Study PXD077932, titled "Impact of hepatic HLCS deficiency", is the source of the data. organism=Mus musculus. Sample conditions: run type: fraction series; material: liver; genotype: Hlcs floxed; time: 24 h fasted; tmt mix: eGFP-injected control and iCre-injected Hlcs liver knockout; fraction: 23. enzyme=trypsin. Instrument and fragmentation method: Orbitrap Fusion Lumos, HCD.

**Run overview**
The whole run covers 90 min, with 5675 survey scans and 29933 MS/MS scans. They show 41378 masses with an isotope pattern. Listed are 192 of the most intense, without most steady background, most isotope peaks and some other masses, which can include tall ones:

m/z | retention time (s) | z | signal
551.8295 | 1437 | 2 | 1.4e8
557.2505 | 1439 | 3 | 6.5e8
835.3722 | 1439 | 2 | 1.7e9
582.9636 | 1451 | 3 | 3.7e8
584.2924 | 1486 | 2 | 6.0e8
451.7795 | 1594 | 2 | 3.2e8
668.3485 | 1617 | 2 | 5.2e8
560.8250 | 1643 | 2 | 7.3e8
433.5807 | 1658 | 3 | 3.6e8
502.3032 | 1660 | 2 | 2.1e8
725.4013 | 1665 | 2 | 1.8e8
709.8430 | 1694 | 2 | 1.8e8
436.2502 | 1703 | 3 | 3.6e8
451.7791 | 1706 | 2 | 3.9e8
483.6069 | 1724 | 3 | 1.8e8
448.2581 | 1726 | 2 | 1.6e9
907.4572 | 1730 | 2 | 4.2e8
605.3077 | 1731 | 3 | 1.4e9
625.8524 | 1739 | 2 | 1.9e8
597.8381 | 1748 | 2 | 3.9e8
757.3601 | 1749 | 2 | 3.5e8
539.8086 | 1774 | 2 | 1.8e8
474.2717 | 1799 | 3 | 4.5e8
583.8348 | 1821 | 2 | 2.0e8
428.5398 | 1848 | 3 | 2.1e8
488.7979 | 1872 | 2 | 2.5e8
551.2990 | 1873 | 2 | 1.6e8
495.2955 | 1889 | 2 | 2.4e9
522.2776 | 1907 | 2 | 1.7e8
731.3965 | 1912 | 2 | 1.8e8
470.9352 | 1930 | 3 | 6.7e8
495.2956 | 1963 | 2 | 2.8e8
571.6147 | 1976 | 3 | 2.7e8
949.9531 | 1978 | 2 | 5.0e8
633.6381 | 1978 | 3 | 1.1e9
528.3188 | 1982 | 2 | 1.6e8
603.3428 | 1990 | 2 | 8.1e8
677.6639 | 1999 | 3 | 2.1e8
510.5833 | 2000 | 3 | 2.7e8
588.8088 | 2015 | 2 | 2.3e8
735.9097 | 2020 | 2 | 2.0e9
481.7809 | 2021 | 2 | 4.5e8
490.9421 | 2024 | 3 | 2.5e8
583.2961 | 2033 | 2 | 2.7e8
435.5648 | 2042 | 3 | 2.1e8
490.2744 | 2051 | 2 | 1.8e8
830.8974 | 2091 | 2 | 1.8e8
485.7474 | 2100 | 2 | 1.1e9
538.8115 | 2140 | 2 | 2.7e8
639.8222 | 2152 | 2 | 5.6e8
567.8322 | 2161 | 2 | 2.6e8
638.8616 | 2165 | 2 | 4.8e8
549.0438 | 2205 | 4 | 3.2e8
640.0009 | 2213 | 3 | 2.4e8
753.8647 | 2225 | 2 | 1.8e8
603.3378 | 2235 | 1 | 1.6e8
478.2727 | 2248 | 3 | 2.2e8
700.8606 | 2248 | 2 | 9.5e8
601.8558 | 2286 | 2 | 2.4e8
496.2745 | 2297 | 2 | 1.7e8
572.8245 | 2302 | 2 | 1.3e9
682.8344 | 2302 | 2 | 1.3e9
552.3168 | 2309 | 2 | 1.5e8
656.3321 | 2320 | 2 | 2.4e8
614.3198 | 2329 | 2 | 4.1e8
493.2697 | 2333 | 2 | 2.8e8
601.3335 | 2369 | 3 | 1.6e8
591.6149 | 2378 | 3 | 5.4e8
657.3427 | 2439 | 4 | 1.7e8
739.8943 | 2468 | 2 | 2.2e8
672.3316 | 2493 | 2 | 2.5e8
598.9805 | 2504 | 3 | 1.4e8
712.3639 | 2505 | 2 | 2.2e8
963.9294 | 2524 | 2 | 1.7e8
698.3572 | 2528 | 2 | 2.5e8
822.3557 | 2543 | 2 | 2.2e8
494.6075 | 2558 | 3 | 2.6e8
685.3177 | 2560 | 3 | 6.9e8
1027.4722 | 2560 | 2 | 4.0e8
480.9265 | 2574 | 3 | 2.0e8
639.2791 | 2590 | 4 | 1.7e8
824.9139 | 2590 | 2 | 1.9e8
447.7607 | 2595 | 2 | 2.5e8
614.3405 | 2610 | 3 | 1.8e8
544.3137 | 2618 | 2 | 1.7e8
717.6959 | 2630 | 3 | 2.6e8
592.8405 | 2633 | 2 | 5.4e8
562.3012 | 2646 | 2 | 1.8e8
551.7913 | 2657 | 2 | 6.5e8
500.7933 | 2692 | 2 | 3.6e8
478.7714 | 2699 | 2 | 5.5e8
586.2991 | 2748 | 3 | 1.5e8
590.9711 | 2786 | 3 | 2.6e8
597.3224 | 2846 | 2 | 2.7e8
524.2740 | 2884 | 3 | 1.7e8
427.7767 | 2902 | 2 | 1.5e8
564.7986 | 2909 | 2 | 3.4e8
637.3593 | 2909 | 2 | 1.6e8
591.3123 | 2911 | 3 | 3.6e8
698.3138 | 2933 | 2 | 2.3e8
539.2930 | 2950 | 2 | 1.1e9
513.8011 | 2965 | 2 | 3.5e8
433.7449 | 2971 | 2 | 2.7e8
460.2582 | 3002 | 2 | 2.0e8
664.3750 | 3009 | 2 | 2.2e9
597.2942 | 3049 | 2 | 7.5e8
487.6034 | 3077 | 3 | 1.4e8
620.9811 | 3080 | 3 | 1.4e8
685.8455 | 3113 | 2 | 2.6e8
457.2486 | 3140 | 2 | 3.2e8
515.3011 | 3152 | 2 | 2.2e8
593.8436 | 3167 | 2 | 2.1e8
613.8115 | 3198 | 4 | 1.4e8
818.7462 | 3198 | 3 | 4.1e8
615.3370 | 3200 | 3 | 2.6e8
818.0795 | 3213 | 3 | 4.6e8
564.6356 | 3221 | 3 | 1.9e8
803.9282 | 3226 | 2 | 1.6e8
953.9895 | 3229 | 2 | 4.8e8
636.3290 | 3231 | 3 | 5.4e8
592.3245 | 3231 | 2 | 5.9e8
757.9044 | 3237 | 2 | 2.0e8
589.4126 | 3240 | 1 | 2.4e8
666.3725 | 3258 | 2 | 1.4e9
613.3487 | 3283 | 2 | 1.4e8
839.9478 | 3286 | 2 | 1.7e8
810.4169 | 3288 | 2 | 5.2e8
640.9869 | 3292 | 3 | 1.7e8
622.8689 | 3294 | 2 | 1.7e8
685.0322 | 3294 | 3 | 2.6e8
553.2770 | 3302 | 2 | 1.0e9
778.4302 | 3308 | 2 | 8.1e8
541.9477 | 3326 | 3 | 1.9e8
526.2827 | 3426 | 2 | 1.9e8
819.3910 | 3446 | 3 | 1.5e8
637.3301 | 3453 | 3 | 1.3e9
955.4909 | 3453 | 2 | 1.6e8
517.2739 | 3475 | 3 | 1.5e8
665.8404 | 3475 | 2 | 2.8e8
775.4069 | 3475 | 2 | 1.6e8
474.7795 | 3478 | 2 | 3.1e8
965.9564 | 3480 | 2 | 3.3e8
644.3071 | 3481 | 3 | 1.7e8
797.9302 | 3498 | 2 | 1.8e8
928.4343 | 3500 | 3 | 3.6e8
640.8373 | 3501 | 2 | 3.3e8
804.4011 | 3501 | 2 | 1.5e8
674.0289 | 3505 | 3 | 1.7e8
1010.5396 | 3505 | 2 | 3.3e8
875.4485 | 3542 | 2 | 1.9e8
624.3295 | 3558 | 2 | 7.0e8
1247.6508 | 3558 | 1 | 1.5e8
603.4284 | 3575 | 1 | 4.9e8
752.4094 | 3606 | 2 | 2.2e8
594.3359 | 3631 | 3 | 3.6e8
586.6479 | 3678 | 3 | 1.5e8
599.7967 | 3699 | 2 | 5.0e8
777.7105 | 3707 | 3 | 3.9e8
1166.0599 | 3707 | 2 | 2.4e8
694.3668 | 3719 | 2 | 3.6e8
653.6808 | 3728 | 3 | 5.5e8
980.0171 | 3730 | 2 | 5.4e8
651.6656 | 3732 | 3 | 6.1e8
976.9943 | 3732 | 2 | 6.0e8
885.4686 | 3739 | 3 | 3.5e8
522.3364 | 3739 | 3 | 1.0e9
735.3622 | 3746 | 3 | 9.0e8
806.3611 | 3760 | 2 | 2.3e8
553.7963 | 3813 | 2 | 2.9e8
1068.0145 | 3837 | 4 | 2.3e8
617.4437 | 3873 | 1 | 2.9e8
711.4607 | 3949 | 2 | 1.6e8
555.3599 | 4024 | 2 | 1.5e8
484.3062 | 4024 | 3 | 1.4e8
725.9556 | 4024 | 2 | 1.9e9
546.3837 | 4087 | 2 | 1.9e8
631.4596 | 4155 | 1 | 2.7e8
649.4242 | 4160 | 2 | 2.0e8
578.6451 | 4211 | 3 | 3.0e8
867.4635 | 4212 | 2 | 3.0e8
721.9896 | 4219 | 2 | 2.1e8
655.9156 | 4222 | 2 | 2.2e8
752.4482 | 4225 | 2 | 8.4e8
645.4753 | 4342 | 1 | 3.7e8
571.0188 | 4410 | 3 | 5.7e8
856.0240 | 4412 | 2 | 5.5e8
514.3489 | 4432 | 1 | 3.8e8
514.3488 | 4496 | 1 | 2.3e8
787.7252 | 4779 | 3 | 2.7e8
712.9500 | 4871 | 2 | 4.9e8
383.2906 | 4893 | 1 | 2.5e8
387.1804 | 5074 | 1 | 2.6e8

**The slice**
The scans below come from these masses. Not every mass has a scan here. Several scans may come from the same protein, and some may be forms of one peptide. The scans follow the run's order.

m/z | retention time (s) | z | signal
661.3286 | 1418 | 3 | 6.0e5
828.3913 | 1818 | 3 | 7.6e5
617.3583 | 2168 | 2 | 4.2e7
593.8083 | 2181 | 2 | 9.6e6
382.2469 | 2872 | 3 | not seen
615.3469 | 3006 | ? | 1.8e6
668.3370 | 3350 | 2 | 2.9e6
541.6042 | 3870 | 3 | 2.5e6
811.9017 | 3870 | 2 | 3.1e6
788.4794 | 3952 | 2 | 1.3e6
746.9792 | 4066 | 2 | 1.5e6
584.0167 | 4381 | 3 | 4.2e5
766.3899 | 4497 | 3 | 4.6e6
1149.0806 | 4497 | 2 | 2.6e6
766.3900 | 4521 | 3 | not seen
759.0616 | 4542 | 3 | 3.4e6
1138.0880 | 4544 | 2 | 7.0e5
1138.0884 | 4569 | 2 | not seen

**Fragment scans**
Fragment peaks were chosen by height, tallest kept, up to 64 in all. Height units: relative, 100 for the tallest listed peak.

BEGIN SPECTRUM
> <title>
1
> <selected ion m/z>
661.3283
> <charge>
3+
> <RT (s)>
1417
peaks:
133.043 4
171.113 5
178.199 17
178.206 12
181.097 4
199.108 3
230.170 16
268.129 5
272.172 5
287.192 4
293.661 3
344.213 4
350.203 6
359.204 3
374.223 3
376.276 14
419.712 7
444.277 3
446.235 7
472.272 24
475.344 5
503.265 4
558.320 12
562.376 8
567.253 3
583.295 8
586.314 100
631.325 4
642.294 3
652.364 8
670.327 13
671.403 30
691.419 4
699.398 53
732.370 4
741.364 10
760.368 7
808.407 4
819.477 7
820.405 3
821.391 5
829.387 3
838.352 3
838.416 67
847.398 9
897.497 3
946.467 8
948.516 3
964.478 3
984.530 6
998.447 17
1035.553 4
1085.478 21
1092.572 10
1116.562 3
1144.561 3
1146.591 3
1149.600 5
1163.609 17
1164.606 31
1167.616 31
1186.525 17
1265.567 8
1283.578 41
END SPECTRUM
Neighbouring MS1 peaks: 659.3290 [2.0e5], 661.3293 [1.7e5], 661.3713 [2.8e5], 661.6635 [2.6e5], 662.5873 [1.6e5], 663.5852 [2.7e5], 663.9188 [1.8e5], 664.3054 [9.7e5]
Likeliest peptide: (tmt)-GGQNLPTSC(cam)PASHSSPR
Match probability: 0.99
Labelled peaks: 586.314 is b4, 838.416 is y8, 699.398 is b5, 1283.578 is y12, 671.403 is a5, 472.272 is b3, 1085.478 is y10, 1186.525 is y11, 998.447 is y9, 230.170 is whole tag, 670.327 is y6, 558.320 is a4, 741.364 is y7, 847.398 is b15-NH3^2+, 1265.567 is y12-H2O, 583.295 is y5, 419.712 is y8^2+, 760.368 is b13-NH3^2+, 446.235 is y4, 984.530 is b8, 171.113 is internal PT-CO, 272.172 is y2, 821.391 is y8-NH3, 287.192 is b1, 344.213 is b2, 133.043 is Imm-C(cam), 181.097 is internal PT-H2O, 359.204 is y3, 444.277 is a3, 897.497 is b7, 1116.562 is a9, 1144.561 is b9, 642.294 is y12^2+, 567.253 is internal PASHSS, 820.405 is y8-H2O, 199.108 is internal PT
Likely interfering peptide: (tmt)-GSEQESVK(tmt) [z=2] - 374.223 is b2, 376.276 is y1, 475.344 is y2, 503.265 is b3, 562.376 is y3, 631.325 is b4, 691.419 is y4, 819.477 is y5, 946.467 is b7, 948.516 is y6, 1035.553 is y7

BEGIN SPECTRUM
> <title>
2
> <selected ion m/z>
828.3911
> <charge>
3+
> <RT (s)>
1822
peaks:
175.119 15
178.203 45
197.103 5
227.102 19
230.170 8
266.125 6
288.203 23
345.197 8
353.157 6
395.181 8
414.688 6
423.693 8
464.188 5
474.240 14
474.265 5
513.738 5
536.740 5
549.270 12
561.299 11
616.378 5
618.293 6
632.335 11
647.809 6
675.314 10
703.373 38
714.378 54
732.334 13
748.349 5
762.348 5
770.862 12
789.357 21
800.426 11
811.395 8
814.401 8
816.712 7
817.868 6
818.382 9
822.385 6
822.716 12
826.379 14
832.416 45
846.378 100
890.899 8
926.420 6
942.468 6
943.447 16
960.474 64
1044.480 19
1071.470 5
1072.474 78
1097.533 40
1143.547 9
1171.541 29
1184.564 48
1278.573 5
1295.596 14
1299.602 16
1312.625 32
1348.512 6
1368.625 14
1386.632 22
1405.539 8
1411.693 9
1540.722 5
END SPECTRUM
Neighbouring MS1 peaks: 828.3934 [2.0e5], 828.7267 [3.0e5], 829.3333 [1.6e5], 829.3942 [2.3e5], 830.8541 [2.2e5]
Likeliest peptide: (tmt)-DESGGGGGPEVQSHQEAASGELR
Match probability: 0.99
Labelled peaks: 846.378 is b8, 1072.474 is b10, 960.474 is y9, 1184.564 is y11, 832.416 is y8, 1097.533 is y10, 703.373 is y7, 1312.625 is y12, 1171.541 is b11, 288.203 is y2, 1386.632 is b13, 789.357 is b7, 227.102 is internal PE, 1044.480 is a10, 1299.602 is b12, 175.119 is y1, 474.240 is b2, 1295.596 is y12-NH3, 826.379 is b15^2+, 1368.625 is b13-H2O, 732.334 is b6, 549.270 is y10^2+, 822.716 is p-NH3^3+, 632.335 is y6, 561.299 is y5, 675.314 is b5, 1411.693 is y13, 1143.547 is a11, 818.382 is a8, 890.899 is b16^2+, 345.197 is b1, 814.401 is y8-H2O, 230.170 is whole tag, 822.385 is p-H2O^3+, 618.293 is b4, 353.157 is internal QSH, 266.125 is internal HQ, 926.420 is b17^2+, 942.468 is y9-H2O, 817.868 is b15-NH3^2+, 647.809 is y12-H2O^2+, 474.265 is y4, 1540.722 is y14, 762.348 is b14^2+

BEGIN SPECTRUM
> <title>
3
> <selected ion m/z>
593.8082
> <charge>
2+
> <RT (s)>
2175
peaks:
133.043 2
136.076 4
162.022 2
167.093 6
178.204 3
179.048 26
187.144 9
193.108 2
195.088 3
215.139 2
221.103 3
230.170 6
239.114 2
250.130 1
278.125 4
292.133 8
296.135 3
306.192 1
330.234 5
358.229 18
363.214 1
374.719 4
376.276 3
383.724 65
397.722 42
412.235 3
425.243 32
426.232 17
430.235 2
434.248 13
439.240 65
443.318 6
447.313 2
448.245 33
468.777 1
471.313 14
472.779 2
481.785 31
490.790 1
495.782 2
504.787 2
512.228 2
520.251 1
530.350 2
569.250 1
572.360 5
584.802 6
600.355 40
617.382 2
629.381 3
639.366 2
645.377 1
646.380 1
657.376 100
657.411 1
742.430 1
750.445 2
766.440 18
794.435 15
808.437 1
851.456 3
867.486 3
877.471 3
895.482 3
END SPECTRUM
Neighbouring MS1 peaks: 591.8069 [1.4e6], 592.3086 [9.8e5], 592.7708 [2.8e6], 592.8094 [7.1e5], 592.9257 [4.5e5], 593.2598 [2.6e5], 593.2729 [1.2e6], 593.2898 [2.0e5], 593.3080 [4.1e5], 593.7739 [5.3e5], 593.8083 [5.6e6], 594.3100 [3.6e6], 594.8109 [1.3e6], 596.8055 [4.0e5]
Likeliest peptide: (tmt)-QIEGHTIC(cam)
Match probability: 0.99
Labelled peaks: 657.376 is b4, 439.240 is b6-H2O^2+, 397.722 is b5^2+, 600.355 is b3, 448.245 is b6^2+, 179.048 is y1, 358.229 is b1, 766.440 is a5, 794.435 is b5, 471.313 is b2, 187.144 is internal TI-CO, 292.133 is y2, 167.093 is internal GH-CO, 230.170 is whole tag, 584.802 is p-H2O^2+, 443.318 is a2, 572.360 is a3, 330.234 is a1, 278.125 is internal GHT-H2O, 195.088 is internal GH, 895.482 is b6, 877.471 is b6-H2O, 296.135 is internal GHT, 867.486 is a6, 629.381 is a4, 221.103 is internal HT-H2O, 239.114 is internal HT, 133.043 is Imm-C(cam), 512.228 is y4-H2O, 495.782 is b7-H2O^2+, 639.366 is b4-H2O, 504.787 is b7^2+, 215.139 is internal TI, 569.250 is y5-H2O

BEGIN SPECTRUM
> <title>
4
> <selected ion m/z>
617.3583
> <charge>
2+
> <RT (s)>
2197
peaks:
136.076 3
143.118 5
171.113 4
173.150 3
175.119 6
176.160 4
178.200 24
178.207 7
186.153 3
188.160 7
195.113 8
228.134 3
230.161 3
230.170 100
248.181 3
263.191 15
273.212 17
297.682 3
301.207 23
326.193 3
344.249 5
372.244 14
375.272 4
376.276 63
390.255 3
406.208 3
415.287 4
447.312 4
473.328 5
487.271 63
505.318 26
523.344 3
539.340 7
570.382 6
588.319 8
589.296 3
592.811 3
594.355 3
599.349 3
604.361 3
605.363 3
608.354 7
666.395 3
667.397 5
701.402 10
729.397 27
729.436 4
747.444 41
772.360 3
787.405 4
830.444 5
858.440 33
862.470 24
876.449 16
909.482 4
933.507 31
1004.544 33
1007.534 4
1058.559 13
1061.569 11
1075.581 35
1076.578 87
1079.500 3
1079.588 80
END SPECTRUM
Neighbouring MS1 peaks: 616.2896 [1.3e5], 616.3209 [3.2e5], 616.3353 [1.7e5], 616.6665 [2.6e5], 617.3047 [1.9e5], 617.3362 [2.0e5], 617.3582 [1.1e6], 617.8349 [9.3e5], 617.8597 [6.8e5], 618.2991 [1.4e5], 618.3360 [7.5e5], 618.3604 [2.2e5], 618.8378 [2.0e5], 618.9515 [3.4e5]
Likeliest peptide: (tmt)-AADEIEK(tmt)
Match probability: 0.95
Labelled peaks: 230.170 is whole tag, 487.271 is b3, 376.276 is y1, 747.444 is y4, 858.440 is b6, 933.507 is y6, 729.397 is b5, 505.318 is y2, 862.470 is y5, 301.207 is b1, 273.212 is a1, 372.244 is b2, 701.402 is a5, 608.354 is p-H2O^2+, 830.444 is a6, 344.249 is a2, 729.436 is y4-H2O

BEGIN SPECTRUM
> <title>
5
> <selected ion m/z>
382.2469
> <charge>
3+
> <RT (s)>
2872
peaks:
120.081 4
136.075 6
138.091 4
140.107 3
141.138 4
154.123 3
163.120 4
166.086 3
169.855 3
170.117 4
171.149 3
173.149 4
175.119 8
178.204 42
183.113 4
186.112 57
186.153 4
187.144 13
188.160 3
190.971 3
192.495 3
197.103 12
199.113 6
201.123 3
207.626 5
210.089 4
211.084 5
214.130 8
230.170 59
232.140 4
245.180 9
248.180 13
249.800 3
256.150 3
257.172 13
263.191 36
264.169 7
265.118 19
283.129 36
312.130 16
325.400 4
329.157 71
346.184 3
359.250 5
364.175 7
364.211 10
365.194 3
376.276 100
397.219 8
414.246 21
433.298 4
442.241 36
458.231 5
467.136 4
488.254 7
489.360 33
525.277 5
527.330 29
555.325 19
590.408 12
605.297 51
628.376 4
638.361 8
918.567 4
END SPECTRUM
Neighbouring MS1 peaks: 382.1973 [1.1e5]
Likeliest peptide: GRDLLTLK(tmt)
Match probability: 0.99
Labelled peaks: 376.276 is y1, 329.157 is b3, 230.170 is whole tag, 442.241 is b4, 489.360 is y2, 527.330 is a5, 414.246 is a4, 555.325 is b5, 312.130 is b3-NH3, 590.408 is y3, 197.103 is b2-NH3, 245.180 is y2^2+, 214.130 is b2, 638.361 is b6-H2O, 359.250 is y1-NH3

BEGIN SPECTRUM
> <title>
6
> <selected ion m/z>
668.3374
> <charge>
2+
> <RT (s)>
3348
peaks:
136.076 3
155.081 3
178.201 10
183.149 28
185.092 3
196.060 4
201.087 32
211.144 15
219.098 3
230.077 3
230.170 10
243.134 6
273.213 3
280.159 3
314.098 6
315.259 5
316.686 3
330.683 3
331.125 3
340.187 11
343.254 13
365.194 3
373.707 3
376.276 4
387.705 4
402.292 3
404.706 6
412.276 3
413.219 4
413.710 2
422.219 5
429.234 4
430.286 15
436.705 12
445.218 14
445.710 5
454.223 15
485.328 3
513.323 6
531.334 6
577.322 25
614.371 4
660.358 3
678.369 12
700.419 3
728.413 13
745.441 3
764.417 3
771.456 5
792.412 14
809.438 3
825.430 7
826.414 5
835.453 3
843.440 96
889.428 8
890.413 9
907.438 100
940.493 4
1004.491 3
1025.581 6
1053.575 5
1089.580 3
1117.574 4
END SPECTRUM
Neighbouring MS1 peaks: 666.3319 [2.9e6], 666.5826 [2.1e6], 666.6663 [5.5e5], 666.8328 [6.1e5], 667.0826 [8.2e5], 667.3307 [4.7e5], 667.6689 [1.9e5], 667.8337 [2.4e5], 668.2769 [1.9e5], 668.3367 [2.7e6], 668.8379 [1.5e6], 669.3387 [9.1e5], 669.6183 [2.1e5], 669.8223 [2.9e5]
Likeliest peptide: (tmt)-LSM(ox)TNDPLEA
Match probability: 0.99
Labelled peaks: 907.438 is b6, 843.440 is b6-CH4SO, 201.087 is y2-H2O, 183.149 is internal PL-CO, 577.322 is b3, 211.144 is internal PL, 430.286 is b2, 792.412 is b5, 343.254 is b1, 728.413 is b5-CH4SO, 678.369 is b4, 340.187 is internal PLE, 230.170 is whole tag, 890.413 is b6-NH3, 889.428 is b6-H2O, 513.323 is b3-CH4SO, 243.134 is internal LE, 315.259 is a1, 1053.575 is b8-CH4SO, 429.234 is y4, 940.493 is b7-CH4SO, 614.371 is b4-CH4SO, 1117.574 is b8, 660.358 is b4-H2O, 1089.580 is a8, 402.292 is a2, 1004.491 is b7, 412.276 is b2-H2O, 219.098 is y2, 230.077 is internal ND, 331.125 is internal TND, 764.417 is a5

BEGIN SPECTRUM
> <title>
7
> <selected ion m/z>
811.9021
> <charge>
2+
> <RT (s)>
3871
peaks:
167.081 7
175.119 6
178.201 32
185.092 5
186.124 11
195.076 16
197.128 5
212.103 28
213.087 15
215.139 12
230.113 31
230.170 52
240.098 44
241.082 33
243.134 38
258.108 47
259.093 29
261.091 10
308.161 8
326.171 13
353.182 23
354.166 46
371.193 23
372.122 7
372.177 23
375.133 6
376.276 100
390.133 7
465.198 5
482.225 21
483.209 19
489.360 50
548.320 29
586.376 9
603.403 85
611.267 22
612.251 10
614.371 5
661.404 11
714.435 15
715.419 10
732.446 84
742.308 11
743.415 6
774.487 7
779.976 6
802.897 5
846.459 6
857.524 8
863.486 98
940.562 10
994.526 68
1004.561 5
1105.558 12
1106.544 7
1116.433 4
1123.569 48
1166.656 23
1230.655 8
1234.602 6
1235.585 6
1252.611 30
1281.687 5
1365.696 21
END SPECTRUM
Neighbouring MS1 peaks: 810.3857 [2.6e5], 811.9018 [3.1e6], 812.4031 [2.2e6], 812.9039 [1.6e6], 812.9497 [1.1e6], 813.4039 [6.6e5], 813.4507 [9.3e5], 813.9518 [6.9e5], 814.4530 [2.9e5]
Likeliest peptide: QELEEMMENLK(tmt)
Match probability: 0.99
Labelled peaks: 376.276 is y1, 863.486 is y5, 603.403 is y3, 732.446 is y4, 994.526 is y6, 230.170 is whole tag, 489.360 is y2, 1123.569 is y7, 258.108 is b2, 354.166 is b3-NH3, 240.098 is b2-H2O, 243.134 is internal EL, 241.082 is b2-NH3, 230.113 is a2, 1252.611 is y8, 259.093 is internal EE, 372.177 is internal ELE, 353.182 is b3-H2O, 371.193 is b3, 611.267 is b5-H2O, 1365.696 is y9, 482.225 is b4-H2O, 483.209 is b4-NH3, 714.435 is y4-H2O, 1105.558 is y7-H2O, 215.139 is internal EL-CO, 742.308 is b6-H2O, 715.419 is y4-NH3, 612.251 is b5-NH3, 261.091 is internal EM, 586.376 is y3-NH3, 372.122 is internal EEM-H2O, 390.133 is internal EEM, 1106.544 is y7-NH3, 846.459 is y5-NH3, 1235.585 is y8-NH3, 1234.602 is y8-H2O, 375.133 is internal MEN, 802.897 is p-H2O^2+, 1116.433 is b9-H2O

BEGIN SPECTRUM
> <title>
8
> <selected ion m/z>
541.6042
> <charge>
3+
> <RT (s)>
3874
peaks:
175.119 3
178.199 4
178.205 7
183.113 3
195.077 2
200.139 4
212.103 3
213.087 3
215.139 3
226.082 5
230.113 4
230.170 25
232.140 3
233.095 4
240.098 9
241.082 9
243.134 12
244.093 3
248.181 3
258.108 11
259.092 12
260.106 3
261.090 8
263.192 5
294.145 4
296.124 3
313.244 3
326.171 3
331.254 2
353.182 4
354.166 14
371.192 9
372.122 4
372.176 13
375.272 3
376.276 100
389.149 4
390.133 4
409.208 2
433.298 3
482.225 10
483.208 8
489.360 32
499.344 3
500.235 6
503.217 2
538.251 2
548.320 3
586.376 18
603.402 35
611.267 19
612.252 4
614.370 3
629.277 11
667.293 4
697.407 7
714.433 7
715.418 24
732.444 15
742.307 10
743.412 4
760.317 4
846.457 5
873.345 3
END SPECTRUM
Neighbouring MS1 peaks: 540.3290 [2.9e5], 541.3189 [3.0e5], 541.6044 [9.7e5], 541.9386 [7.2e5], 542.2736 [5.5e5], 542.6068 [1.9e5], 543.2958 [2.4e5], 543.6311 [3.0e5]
Same neutral mass as scan 7, in a different charge state and at about the same time. Shared peaks include that scan's b2, b3, y1, y2, y3 and y4.
Likeliest peptide: QELEEMMENLK(tmt)
Match probability: 0.99
Labelled peaks: 376.276 is y1, 603.402 is y3, 489.360 is y2, 230.170 is whole tag, 715.418 is y4-NH3, 611.267 is b5-H2O, 586.376 is y3-NH3, 732.444 is y4, 354.166 is b3-NH3, 372.176 is internal ELE, 243.134 is internal EL, 259.092 is internal EE, 629.277 is b5, 258.108 is b2, 742.307 is b6-H2O, 482.225 is b4-H2O, 240.098 is b2-H2O, 371.192 is b3, 241.082 is b2-NH3, 261.090 is internal EM, 483.208 is b4-NH3, 714.433 is y4-H2O, 500.235 is b4, 226.082 is internal EN-H2O, 846.457 is y5-NH3, 353.182 is b3-H2O, 760.317 is b6, 372.122 is internal EEM-H2O, 612.252 is b5-NH3, 233.095 is internal EM-CO, 390.133 is internal EEM, 230.113 is a2, 215.139 is internal EL-CO, 873.345 is b7-H2O, 244.093 is internal EN, 503.217 is internal LEEM

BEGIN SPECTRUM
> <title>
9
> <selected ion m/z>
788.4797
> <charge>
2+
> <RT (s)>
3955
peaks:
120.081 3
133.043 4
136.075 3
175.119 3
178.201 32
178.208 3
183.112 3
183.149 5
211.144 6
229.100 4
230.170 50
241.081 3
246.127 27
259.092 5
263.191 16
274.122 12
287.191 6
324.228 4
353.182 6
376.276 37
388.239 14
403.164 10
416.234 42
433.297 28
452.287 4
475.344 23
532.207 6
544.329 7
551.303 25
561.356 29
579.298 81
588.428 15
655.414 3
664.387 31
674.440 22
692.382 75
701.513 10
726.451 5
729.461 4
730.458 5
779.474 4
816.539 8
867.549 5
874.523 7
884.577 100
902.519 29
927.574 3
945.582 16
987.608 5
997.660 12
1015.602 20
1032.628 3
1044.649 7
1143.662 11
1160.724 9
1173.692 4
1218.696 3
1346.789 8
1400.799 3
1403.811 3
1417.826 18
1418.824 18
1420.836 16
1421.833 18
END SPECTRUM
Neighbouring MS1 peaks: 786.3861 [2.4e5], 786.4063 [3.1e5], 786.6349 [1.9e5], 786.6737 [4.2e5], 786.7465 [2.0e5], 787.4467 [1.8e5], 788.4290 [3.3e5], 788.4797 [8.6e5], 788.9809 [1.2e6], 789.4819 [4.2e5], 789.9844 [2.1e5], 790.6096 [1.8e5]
Likeliest peptide: (tmt)-GEYLPLLQGK(tmt)
Match probability: 0.99
Labelled peaks: 884.577 is y6, 579.298 is b3, 692.382 is b4, 230.170 is whole tag, 416.234 is b2, 376.276 is y1, 664.387 is a4, 902.519 is b6, 561.356 is y3, 433.297 is y2, 551.303 is a3, 674.440 is y4, 1015.602 is b7, 388.239 is a2, 997.660 is y7, 1143.662 is b8, 1160.724 is y8, 874.523 is a6, 544.329 is y3-NH3, 211.144 is internal LP, 287.191 is b1, 867.549 is y6-NH3, 183.149 is internal LP-CO, 987.608 is a7, 324.228 is internal LPL, 452.287 is internal PLLQ, 779.474 is p-H2O^2+, 136.075 is Imm-Y

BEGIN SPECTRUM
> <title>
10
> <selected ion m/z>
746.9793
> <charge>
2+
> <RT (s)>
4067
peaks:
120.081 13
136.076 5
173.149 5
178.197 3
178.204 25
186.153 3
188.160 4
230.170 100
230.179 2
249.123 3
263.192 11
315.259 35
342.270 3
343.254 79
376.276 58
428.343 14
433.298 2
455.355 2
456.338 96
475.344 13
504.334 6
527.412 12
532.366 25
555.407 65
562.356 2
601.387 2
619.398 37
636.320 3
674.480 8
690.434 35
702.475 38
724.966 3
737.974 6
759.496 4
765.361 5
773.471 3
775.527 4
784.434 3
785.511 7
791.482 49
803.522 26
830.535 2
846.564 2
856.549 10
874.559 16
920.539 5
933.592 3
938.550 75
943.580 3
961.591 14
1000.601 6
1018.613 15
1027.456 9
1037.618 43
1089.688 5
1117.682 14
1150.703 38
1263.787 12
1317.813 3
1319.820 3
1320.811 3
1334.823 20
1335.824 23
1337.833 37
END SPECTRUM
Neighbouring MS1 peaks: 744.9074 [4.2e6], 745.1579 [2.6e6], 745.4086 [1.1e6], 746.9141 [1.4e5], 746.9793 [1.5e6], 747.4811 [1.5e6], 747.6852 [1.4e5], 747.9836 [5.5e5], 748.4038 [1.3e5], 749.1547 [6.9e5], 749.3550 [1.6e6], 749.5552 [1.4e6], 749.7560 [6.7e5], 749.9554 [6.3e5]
Likeliest peptide: (tmt)-LLVFTASGVK(tmt)
Match probability: 0.99
Labelled peaks: 230.170 is whole tag, 456.338 is b2, 343.254 is b1, 938.550 is y7, 555.407 is b3, 376.276 is y1, 791.482 is y6, 1037.618 is y8, 1150.703 is y9, 702.475 is b4, 619.398 is y4, 690.434 is y5, 315.259 is a1, 803.522 is b5, 532.366 is y3, 874.559 is b6, 1018.613 is b8, 428.343 is a2, 961.591 is b7, 1117.682 is b9, 475.344 is y2, 120.081 is Imm-F, 527.412 is a3, 856.549 is b6-H2O, 674.480 is a4, 785.511 is b5-H2O, 737.974 is p-H2O^2+, 1000.601 is b8-H2O, 920.539 is y7-H2O, 1089.688 is a9, 775.527 is a5, 773.471 is y6-H2O, 249.123 is internal FT, 933.592 is a7, 943.580 is b7-H2O, 846.564 is a6, 601.387 is y4-H2O

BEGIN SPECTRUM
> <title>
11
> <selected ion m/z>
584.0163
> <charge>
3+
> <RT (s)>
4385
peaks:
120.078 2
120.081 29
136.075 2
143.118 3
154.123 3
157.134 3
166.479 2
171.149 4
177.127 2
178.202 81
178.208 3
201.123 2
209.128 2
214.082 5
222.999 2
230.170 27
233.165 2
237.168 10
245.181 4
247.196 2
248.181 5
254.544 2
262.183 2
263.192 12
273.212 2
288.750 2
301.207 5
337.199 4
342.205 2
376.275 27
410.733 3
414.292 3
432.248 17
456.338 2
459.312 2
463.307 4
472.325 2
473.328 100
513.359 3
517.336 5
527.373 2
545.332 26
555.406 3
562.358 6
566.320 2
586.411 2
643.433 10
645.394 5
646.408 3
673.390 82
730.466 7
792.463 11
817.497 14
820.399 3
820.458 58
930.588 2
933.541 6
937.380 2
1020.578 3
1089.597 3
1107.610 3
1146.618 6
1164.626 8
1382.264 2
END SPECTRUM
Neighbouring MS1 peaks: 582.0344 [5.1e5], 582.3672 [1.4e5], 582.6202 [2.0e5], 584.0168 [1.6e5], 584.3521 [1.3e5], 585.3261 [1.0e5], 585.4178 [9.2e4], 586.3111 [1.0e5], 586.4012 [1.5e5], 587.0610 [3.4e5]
Likeliest peptide: (tmt)-AMLQFISSGLPK(tmt)
Match probability: 0.99
Labelled peaks: 473.328 is y2, 673.390 is b4, 820.458 is b5, 120.081 is Imm-F, 230.170 is whole tag, 376.275 is y1, 545.332 is b3, 432.248 is b2, 817.497 is y6, 792.463 is a5, 643.433 is y4, 237.168 is y2^2+, 1164.626 is b9, 730.466 is y5, 933.541 is b6, 1146.618 is b9-H2O, 645.394 is a4, 301.207 is b1, 517.336 is a3, 1020.578 is b7, 1107.610 is b8, 1089.597 is b8-H2O, 586.411 is y3, 273.212 is a1, 930.588 is y7, 201.123 is internal IS

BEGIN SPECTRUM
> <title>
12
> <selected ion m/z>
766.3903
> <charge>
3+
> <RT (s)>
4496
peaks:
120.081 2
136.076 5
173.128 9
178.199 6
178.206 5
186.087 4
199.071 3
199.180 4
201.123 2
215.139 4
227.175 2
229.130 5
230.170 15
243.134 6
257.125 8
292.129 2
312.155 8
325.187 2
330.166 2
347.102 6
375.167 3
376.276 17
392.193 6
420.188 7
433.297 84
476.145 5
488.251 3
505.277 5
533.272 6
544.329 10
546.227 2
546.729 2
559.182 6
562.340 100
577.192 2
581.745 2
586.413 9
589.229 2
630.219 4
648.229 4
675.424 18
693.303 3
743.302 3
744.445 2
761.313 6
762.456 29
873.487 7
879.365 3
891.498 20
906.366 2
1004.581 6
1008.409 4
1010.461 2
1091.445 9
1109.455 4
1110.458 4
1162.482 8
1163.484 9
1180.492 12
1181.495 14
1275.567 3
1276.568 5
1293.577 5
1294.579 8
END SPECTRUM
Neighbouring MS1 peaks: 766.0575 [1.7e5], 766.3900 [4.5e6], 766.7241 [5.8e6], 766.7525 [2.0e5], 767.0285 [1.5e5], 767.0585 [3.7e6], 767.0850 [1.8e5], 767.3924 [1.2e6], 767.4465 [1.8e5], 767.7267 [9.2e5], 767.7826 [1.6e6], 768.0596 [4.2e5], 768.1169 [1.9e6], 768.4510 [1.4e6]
Likeliest peptide: GAGAYIC(cam)GEETALIESIEGK(tmt)
Match probability: 0.99
Labelled peaks: 562.340 is y3, 433.297 is y2, 762.456 is y5, 891.498 is y6, 675.424 is y4, 376.276 is y1, 230.170 is whole tag, 1181.495 is b12 isotope, 1180.492 is b12, 544.329 is y3-H2O, 173.128 is internal SI-CO, 1163.484 is b12-H2O isotope, 1091.445 is b11-H2O, 1162.482 is b12-H2O, 1294.579 is b13 isotope, 257.125 is b4, 312.155 is internal IES-H2O, 420.188 is b5, 873.487 is y6-H2O, 243.134 is internal IE, 347.102 is internal C(cam)GE, 392.193 is a5, 1004.581 is y7, 533.272 is b6, 476.145 is internal C(cam)GEE, 1293.577 is b13, 229.130 is a4, 505.277 is a6, 1276.568 is b13-H2O isotope, 136.076 is Imm-Y, 186.087 is b3, 1110.458 is b11 isotope, 215.139 is internal IE-CO, 1008.409 is b10, 199.180 is internal LI-CO, 1109.455 is b11, 879.365 is b9, 1275.567 is b13-H2O, 693.303 is b7, 227.175 is internal LI, 744.445 is y5-H2O, 330.166 is internal IES, 292.129 is internal GAY, 201.123 is internal SI

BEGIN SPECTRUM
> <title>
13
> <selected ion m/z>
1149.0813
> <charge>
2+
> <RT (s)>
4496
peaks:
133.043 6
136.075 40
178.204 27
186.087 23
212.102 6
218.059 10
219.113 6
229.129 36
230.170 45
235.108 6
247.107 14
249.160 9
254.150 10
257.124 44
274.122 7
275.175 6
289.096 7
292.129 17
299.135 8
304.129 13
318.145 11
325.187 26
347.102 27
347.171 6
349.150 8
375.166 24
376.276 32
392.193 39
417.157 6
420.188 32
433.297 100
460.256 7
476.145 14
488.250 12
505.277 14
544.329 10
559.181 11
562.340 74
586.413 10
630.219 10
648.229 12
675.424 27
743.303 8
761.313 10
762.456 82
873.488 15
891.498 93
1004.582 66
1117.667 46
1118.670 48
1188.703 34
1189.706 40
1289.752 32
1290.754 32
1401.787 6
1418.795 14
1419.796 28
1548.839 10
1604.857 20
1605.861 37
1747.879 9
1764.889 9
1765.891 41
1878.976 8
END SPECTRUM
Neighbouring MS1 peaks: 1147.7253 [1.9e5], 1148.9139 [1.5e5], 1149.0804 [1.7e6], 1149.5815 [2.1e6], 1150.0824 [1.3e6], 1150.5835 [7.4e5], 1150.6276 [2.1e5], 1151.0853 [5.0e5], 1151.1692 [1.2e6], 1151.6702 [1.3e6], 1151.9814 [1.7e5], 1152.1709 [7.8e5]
Same neutral mass as scan 12, at another charge and at about the same time. Recurring here: that scan's b5, y1, y2, y3, y4, y5, y6 and y7.
Likeliest peptide: GAGAYIC(cam)GEETALIESIEGK(tmt)
Match probability: 0.99
Labelled peaks: 433.297 is y2, 891.498 is y6, 762.456 is y5, 562.340 is y3, 1004.582 is y7, 1118.670 is y8 isotope, 1117.667 is y8, 230.170 is whole tag, 257.124 is b4, 1189.706 is y9 isotope, 136.075 is Imm-Y, 392.193 is a5, 1605.861 is y13 isotope, 229.129 is a4, 1188.703 is y9, 376.276 is y1, 1290.754 is y10 isotope, 420.188 is b5, 1289.752 is y10, 675.424 is y4, 347.102 is internal C(cam)GE, 186.087 is b3, 1604.857 is y13, 292.129 is internal GAY, 873.488 is y6-H2O, 476.145 is internal C(cam)GEE, 1418.795 is y11, 218.059 is internal C(cam)G, 544.329 is y3-H2O, 1764.889 is y14, 274.122 is internal IC(cam), 133.043 is Imm-C(cam), 235.108 is internal AY

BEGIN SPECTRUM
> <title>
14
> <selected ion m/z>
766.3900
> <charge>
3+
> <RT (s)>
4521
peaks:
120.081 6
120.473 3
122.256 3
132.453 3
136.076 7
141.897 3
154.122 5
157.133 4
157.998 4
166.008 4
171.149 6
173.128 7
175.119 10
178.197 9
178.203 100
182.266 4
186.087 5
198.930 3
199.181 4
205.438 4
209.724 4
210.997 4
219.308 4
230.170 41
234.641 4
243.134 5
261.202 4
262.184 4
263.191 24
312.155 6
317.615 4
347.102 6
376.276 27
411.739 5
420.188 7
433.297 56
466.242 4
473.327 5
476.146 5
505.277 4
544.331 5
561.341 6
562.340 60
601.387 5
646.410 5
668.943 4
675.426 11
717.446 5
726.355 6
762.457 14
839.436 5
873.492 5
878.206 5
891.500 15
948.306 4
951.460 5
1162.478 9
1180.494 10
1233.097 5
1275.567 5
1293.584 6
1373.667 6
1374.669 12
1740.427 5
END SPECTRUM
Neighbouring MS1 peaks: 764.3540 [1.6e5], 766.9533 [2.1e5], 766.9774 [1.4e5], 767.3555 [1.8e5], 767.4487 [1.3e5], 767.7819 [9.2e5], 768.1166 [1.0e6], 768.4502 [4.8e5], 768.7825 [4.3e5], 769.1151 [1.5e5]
The same neutral mass as scan 13, at another charge and at about the same time. Shared peaks include scan 13's b3, b5, y1, y2, y3, y4, y5 and y6.
Likeliest peptide: GAGAYIC(cam)GEETALIESIEGK(tmt)
Match probability: 0.99
Labelled peaks: 562.340 is y3, 433.297 is y2, 230.170 is whole tag, 376.276 is y1, 891.500 is y6, 762.457 is y5, 675.426 is y4, 1180.494 is b12, 1162.478 is b12-H2O, 136.076 is Imm-Y, 420.188 is b5, 347.102 is internal C(cam)GE, 1293.584 is b13, 544.331 is y3-H2O, 873.492 is y6-H2O, 186.087 is b3, 1275.567 is b13-H2O, 476.146 is internal C(cam)GEE

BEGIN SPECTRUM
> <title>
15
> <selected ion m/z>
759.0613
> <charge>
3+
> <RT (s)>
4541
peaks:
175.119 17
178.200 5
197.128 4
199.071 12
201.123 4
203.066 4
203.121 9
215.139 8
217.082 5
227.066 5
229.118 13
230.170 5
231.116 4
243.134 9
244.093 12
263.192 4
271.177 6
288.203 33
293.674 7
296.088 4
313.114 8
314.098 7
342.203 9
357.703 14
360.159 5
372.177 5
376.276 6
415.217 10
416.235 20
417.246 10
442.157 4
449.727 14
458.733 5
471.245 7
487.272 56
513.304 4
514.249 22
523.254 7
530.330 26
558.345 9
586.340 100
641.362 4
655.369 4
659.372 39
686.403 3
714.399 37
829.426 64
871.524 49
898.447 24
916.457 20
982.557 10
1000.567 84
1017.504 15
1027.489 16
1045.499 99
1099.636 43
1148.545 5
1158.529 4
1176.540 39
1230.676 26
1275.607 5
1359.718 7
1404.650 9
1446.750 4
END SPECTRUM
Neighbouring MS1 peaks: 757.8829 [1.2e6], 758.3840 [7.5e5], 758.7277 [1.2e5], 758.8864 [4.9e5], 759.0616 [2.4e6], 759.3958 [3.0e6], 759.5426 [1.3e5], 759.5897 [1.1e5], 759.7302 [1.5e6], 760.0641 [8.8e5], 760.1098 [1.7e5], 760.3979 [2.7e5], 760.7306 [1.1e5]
Likeliest peptide: (tmt)-ADAVQDSEMVELVELEIR
Match probability: 0.99
Labelled peaks: 586.340 is b4, 1045.499 is b8, 1000.567 is y8, 829.426 is b6, 487.272 is b3, 871.524 is y7, 1099.636 is y9, 659.372 is y5, 1176.540 is b9, 714.399 is b5, 288.203 is y2, 530.330 is y4, 1230.676 is y10, 898.447 is b7-H2O, 916.457 is b7, 416.235 is b2, 175.119 is y1, 1027.489 is b8-H2O, 1017.504 is a8, 229.118 is internal VE, 244.093 is internal QD, 199.071 is internal SE-H2O, 982.557 is y8-H2O, 417.246 is y3, 243.134 is internal EL, 558.345 is a4, 203.121 is internal MV-CO, 342.203 is internal VEL, 1404.650 is b11, 215.139 is internal EL-CO, 1359.718 is y11, 471.245 is internal ELVE, 271.177 is y2-NH3, 1275.607 is b10, 372.177 is internal ELE, 360.159 is internal EMV, 217.082 is internal SE, 230.170 is whole tag, 1148.545 is a9, 201.123 is internal VE-CO, 641.362 is y5-H2O, 1446.750 is y12, 513.304 is y4-NH3, 1158.529 is b9-H2O, 231.116 is internal MV, 203.066 is internal DS, 686.403 is a5

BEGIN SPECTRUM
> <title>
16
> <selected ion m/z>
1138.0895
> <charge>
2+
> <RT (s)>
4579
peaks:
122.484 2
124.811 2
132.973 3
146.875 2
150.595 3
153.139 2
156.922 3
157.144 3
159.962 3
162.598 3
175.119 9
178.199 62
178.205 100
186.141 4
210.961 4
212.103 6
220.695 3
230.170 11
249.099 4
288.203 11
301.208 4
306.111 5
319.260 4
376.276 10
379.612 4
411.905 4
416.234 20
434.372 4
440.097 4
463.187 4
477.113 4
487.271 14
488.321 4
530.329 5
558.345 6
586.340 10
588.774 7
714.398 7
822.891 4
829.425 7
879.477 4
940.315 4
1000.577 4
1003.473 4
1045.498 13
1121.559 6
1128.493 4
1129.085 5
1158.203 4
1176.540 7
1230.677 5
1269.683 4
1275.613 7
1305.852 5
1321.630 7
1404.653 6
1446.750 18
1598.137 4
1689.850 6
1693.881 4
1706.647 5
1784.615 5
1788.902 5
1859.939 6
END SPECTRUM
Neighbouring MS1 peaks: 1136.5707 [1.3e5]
The same neutral mass as scan 15, at another charge. The peaks in common include scan 15's b10, b11, y1, y2, y4, y8, y10 and y12.
Likeliest peptide: (tmt)-ADAVQDSEMVELVELEIR
Match probability: 0.99
Labelled peaks: 416.234 is b2, 1446.750 is y12, 487.271 is b3, 1045.498 is b8, 230.170 is whole tag, 288.203 is y2, 586.340 is b4, 175.119 is y1, 1176.540 is b9, 1275.613 is b10, 714.398 is b5, 829.425 is b6, 1689.850 is y14, 1859.939 is y16, 1404.653 is b11, 558.345 is a4, 1129.085 is p-H2O^2+, 1788.902 is y15, 1230.677 is y10, 530.329 is y4, 301.208 is b1, 1000.577 is y8

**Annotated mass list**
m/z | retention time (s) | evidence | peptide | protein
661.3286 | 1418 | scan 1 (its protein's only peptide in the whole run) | (tmt)-GGQNLPTSC(cam)PASHSSPR | Cep41 (rests on one peptide)
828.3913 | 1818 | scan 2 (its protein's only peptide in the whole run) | (tmt)-DESGGGGGPEVQSHQEAASGELR | Mepce (rests on one peptide)
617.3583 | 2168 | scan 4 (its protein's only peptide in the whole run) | (tmt)-AADEIEK(tmt) | Otulin (rests on one peptide)
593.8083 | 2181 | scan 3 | (tmt)-QIEGHTIC(cam) | Ndufv1
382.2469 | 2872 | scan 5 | GRDLLTLK(tmt) | Otc
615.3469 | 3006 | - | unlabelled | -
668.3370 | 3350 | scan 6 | (tmt)-LSM(ox)TNDPLEA | Otc
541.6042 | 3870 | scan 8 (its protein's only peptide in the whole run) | QELEEMMENLK(tmt) | Ugt1a5 (rests on one peptide)
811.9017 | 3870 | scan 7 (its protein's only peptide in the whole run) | QELEEMMENLK(tmt) | Ugt1a5 (rests on one peptide)
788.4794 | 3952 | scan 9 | (tmt)-GEYLPLLQGK(tmt) | Otc
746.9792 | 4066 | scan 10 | (tmt)-LLVFTASGVK(tmt) | Pnkp
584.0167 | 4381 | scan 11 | (tmt)-AMLQFISSGLPK(tmt) | Aco2
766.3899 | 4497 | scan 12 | GAGAYIC(cam)GEETALIESIEGK(tmt) | Ndufv1
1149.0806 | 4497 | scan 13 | GAGAYIC(cam)GEETALIESIEGK(tmt) | Ndufv1
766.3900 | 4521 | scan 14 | GAGAYIC(cam)GEETALIESIEGK(tmt) | Ndufv1
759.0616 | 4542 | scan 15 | (tmt)-ADAVQDSEMVELVELEIR | Tufm
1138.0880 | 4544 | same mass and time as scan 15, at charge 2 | (tmt)-ADAVQDSEMVELVELEIR | Tufm
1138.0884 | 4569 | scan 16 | (tmt)-ADAVQDSEMVELVELEIR | Tufm

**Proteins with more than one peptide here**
- Scans 3, 12, 13 and 14: 2 peptides of NADH dehydrogenase [ubiquinone] flavoprotein 1, mitochondrial (Ndufv1, Q91YT0). These scans cover residues 200-219 and 418-425 of its 464 residues.
- Scans 5, 6 and 9: 3 peptides of Ornithine transcarbamylase, mitochondrial (Otc, P11725). These scans cover residues 39-46, 71-80 and 244-253 of its 354 residues.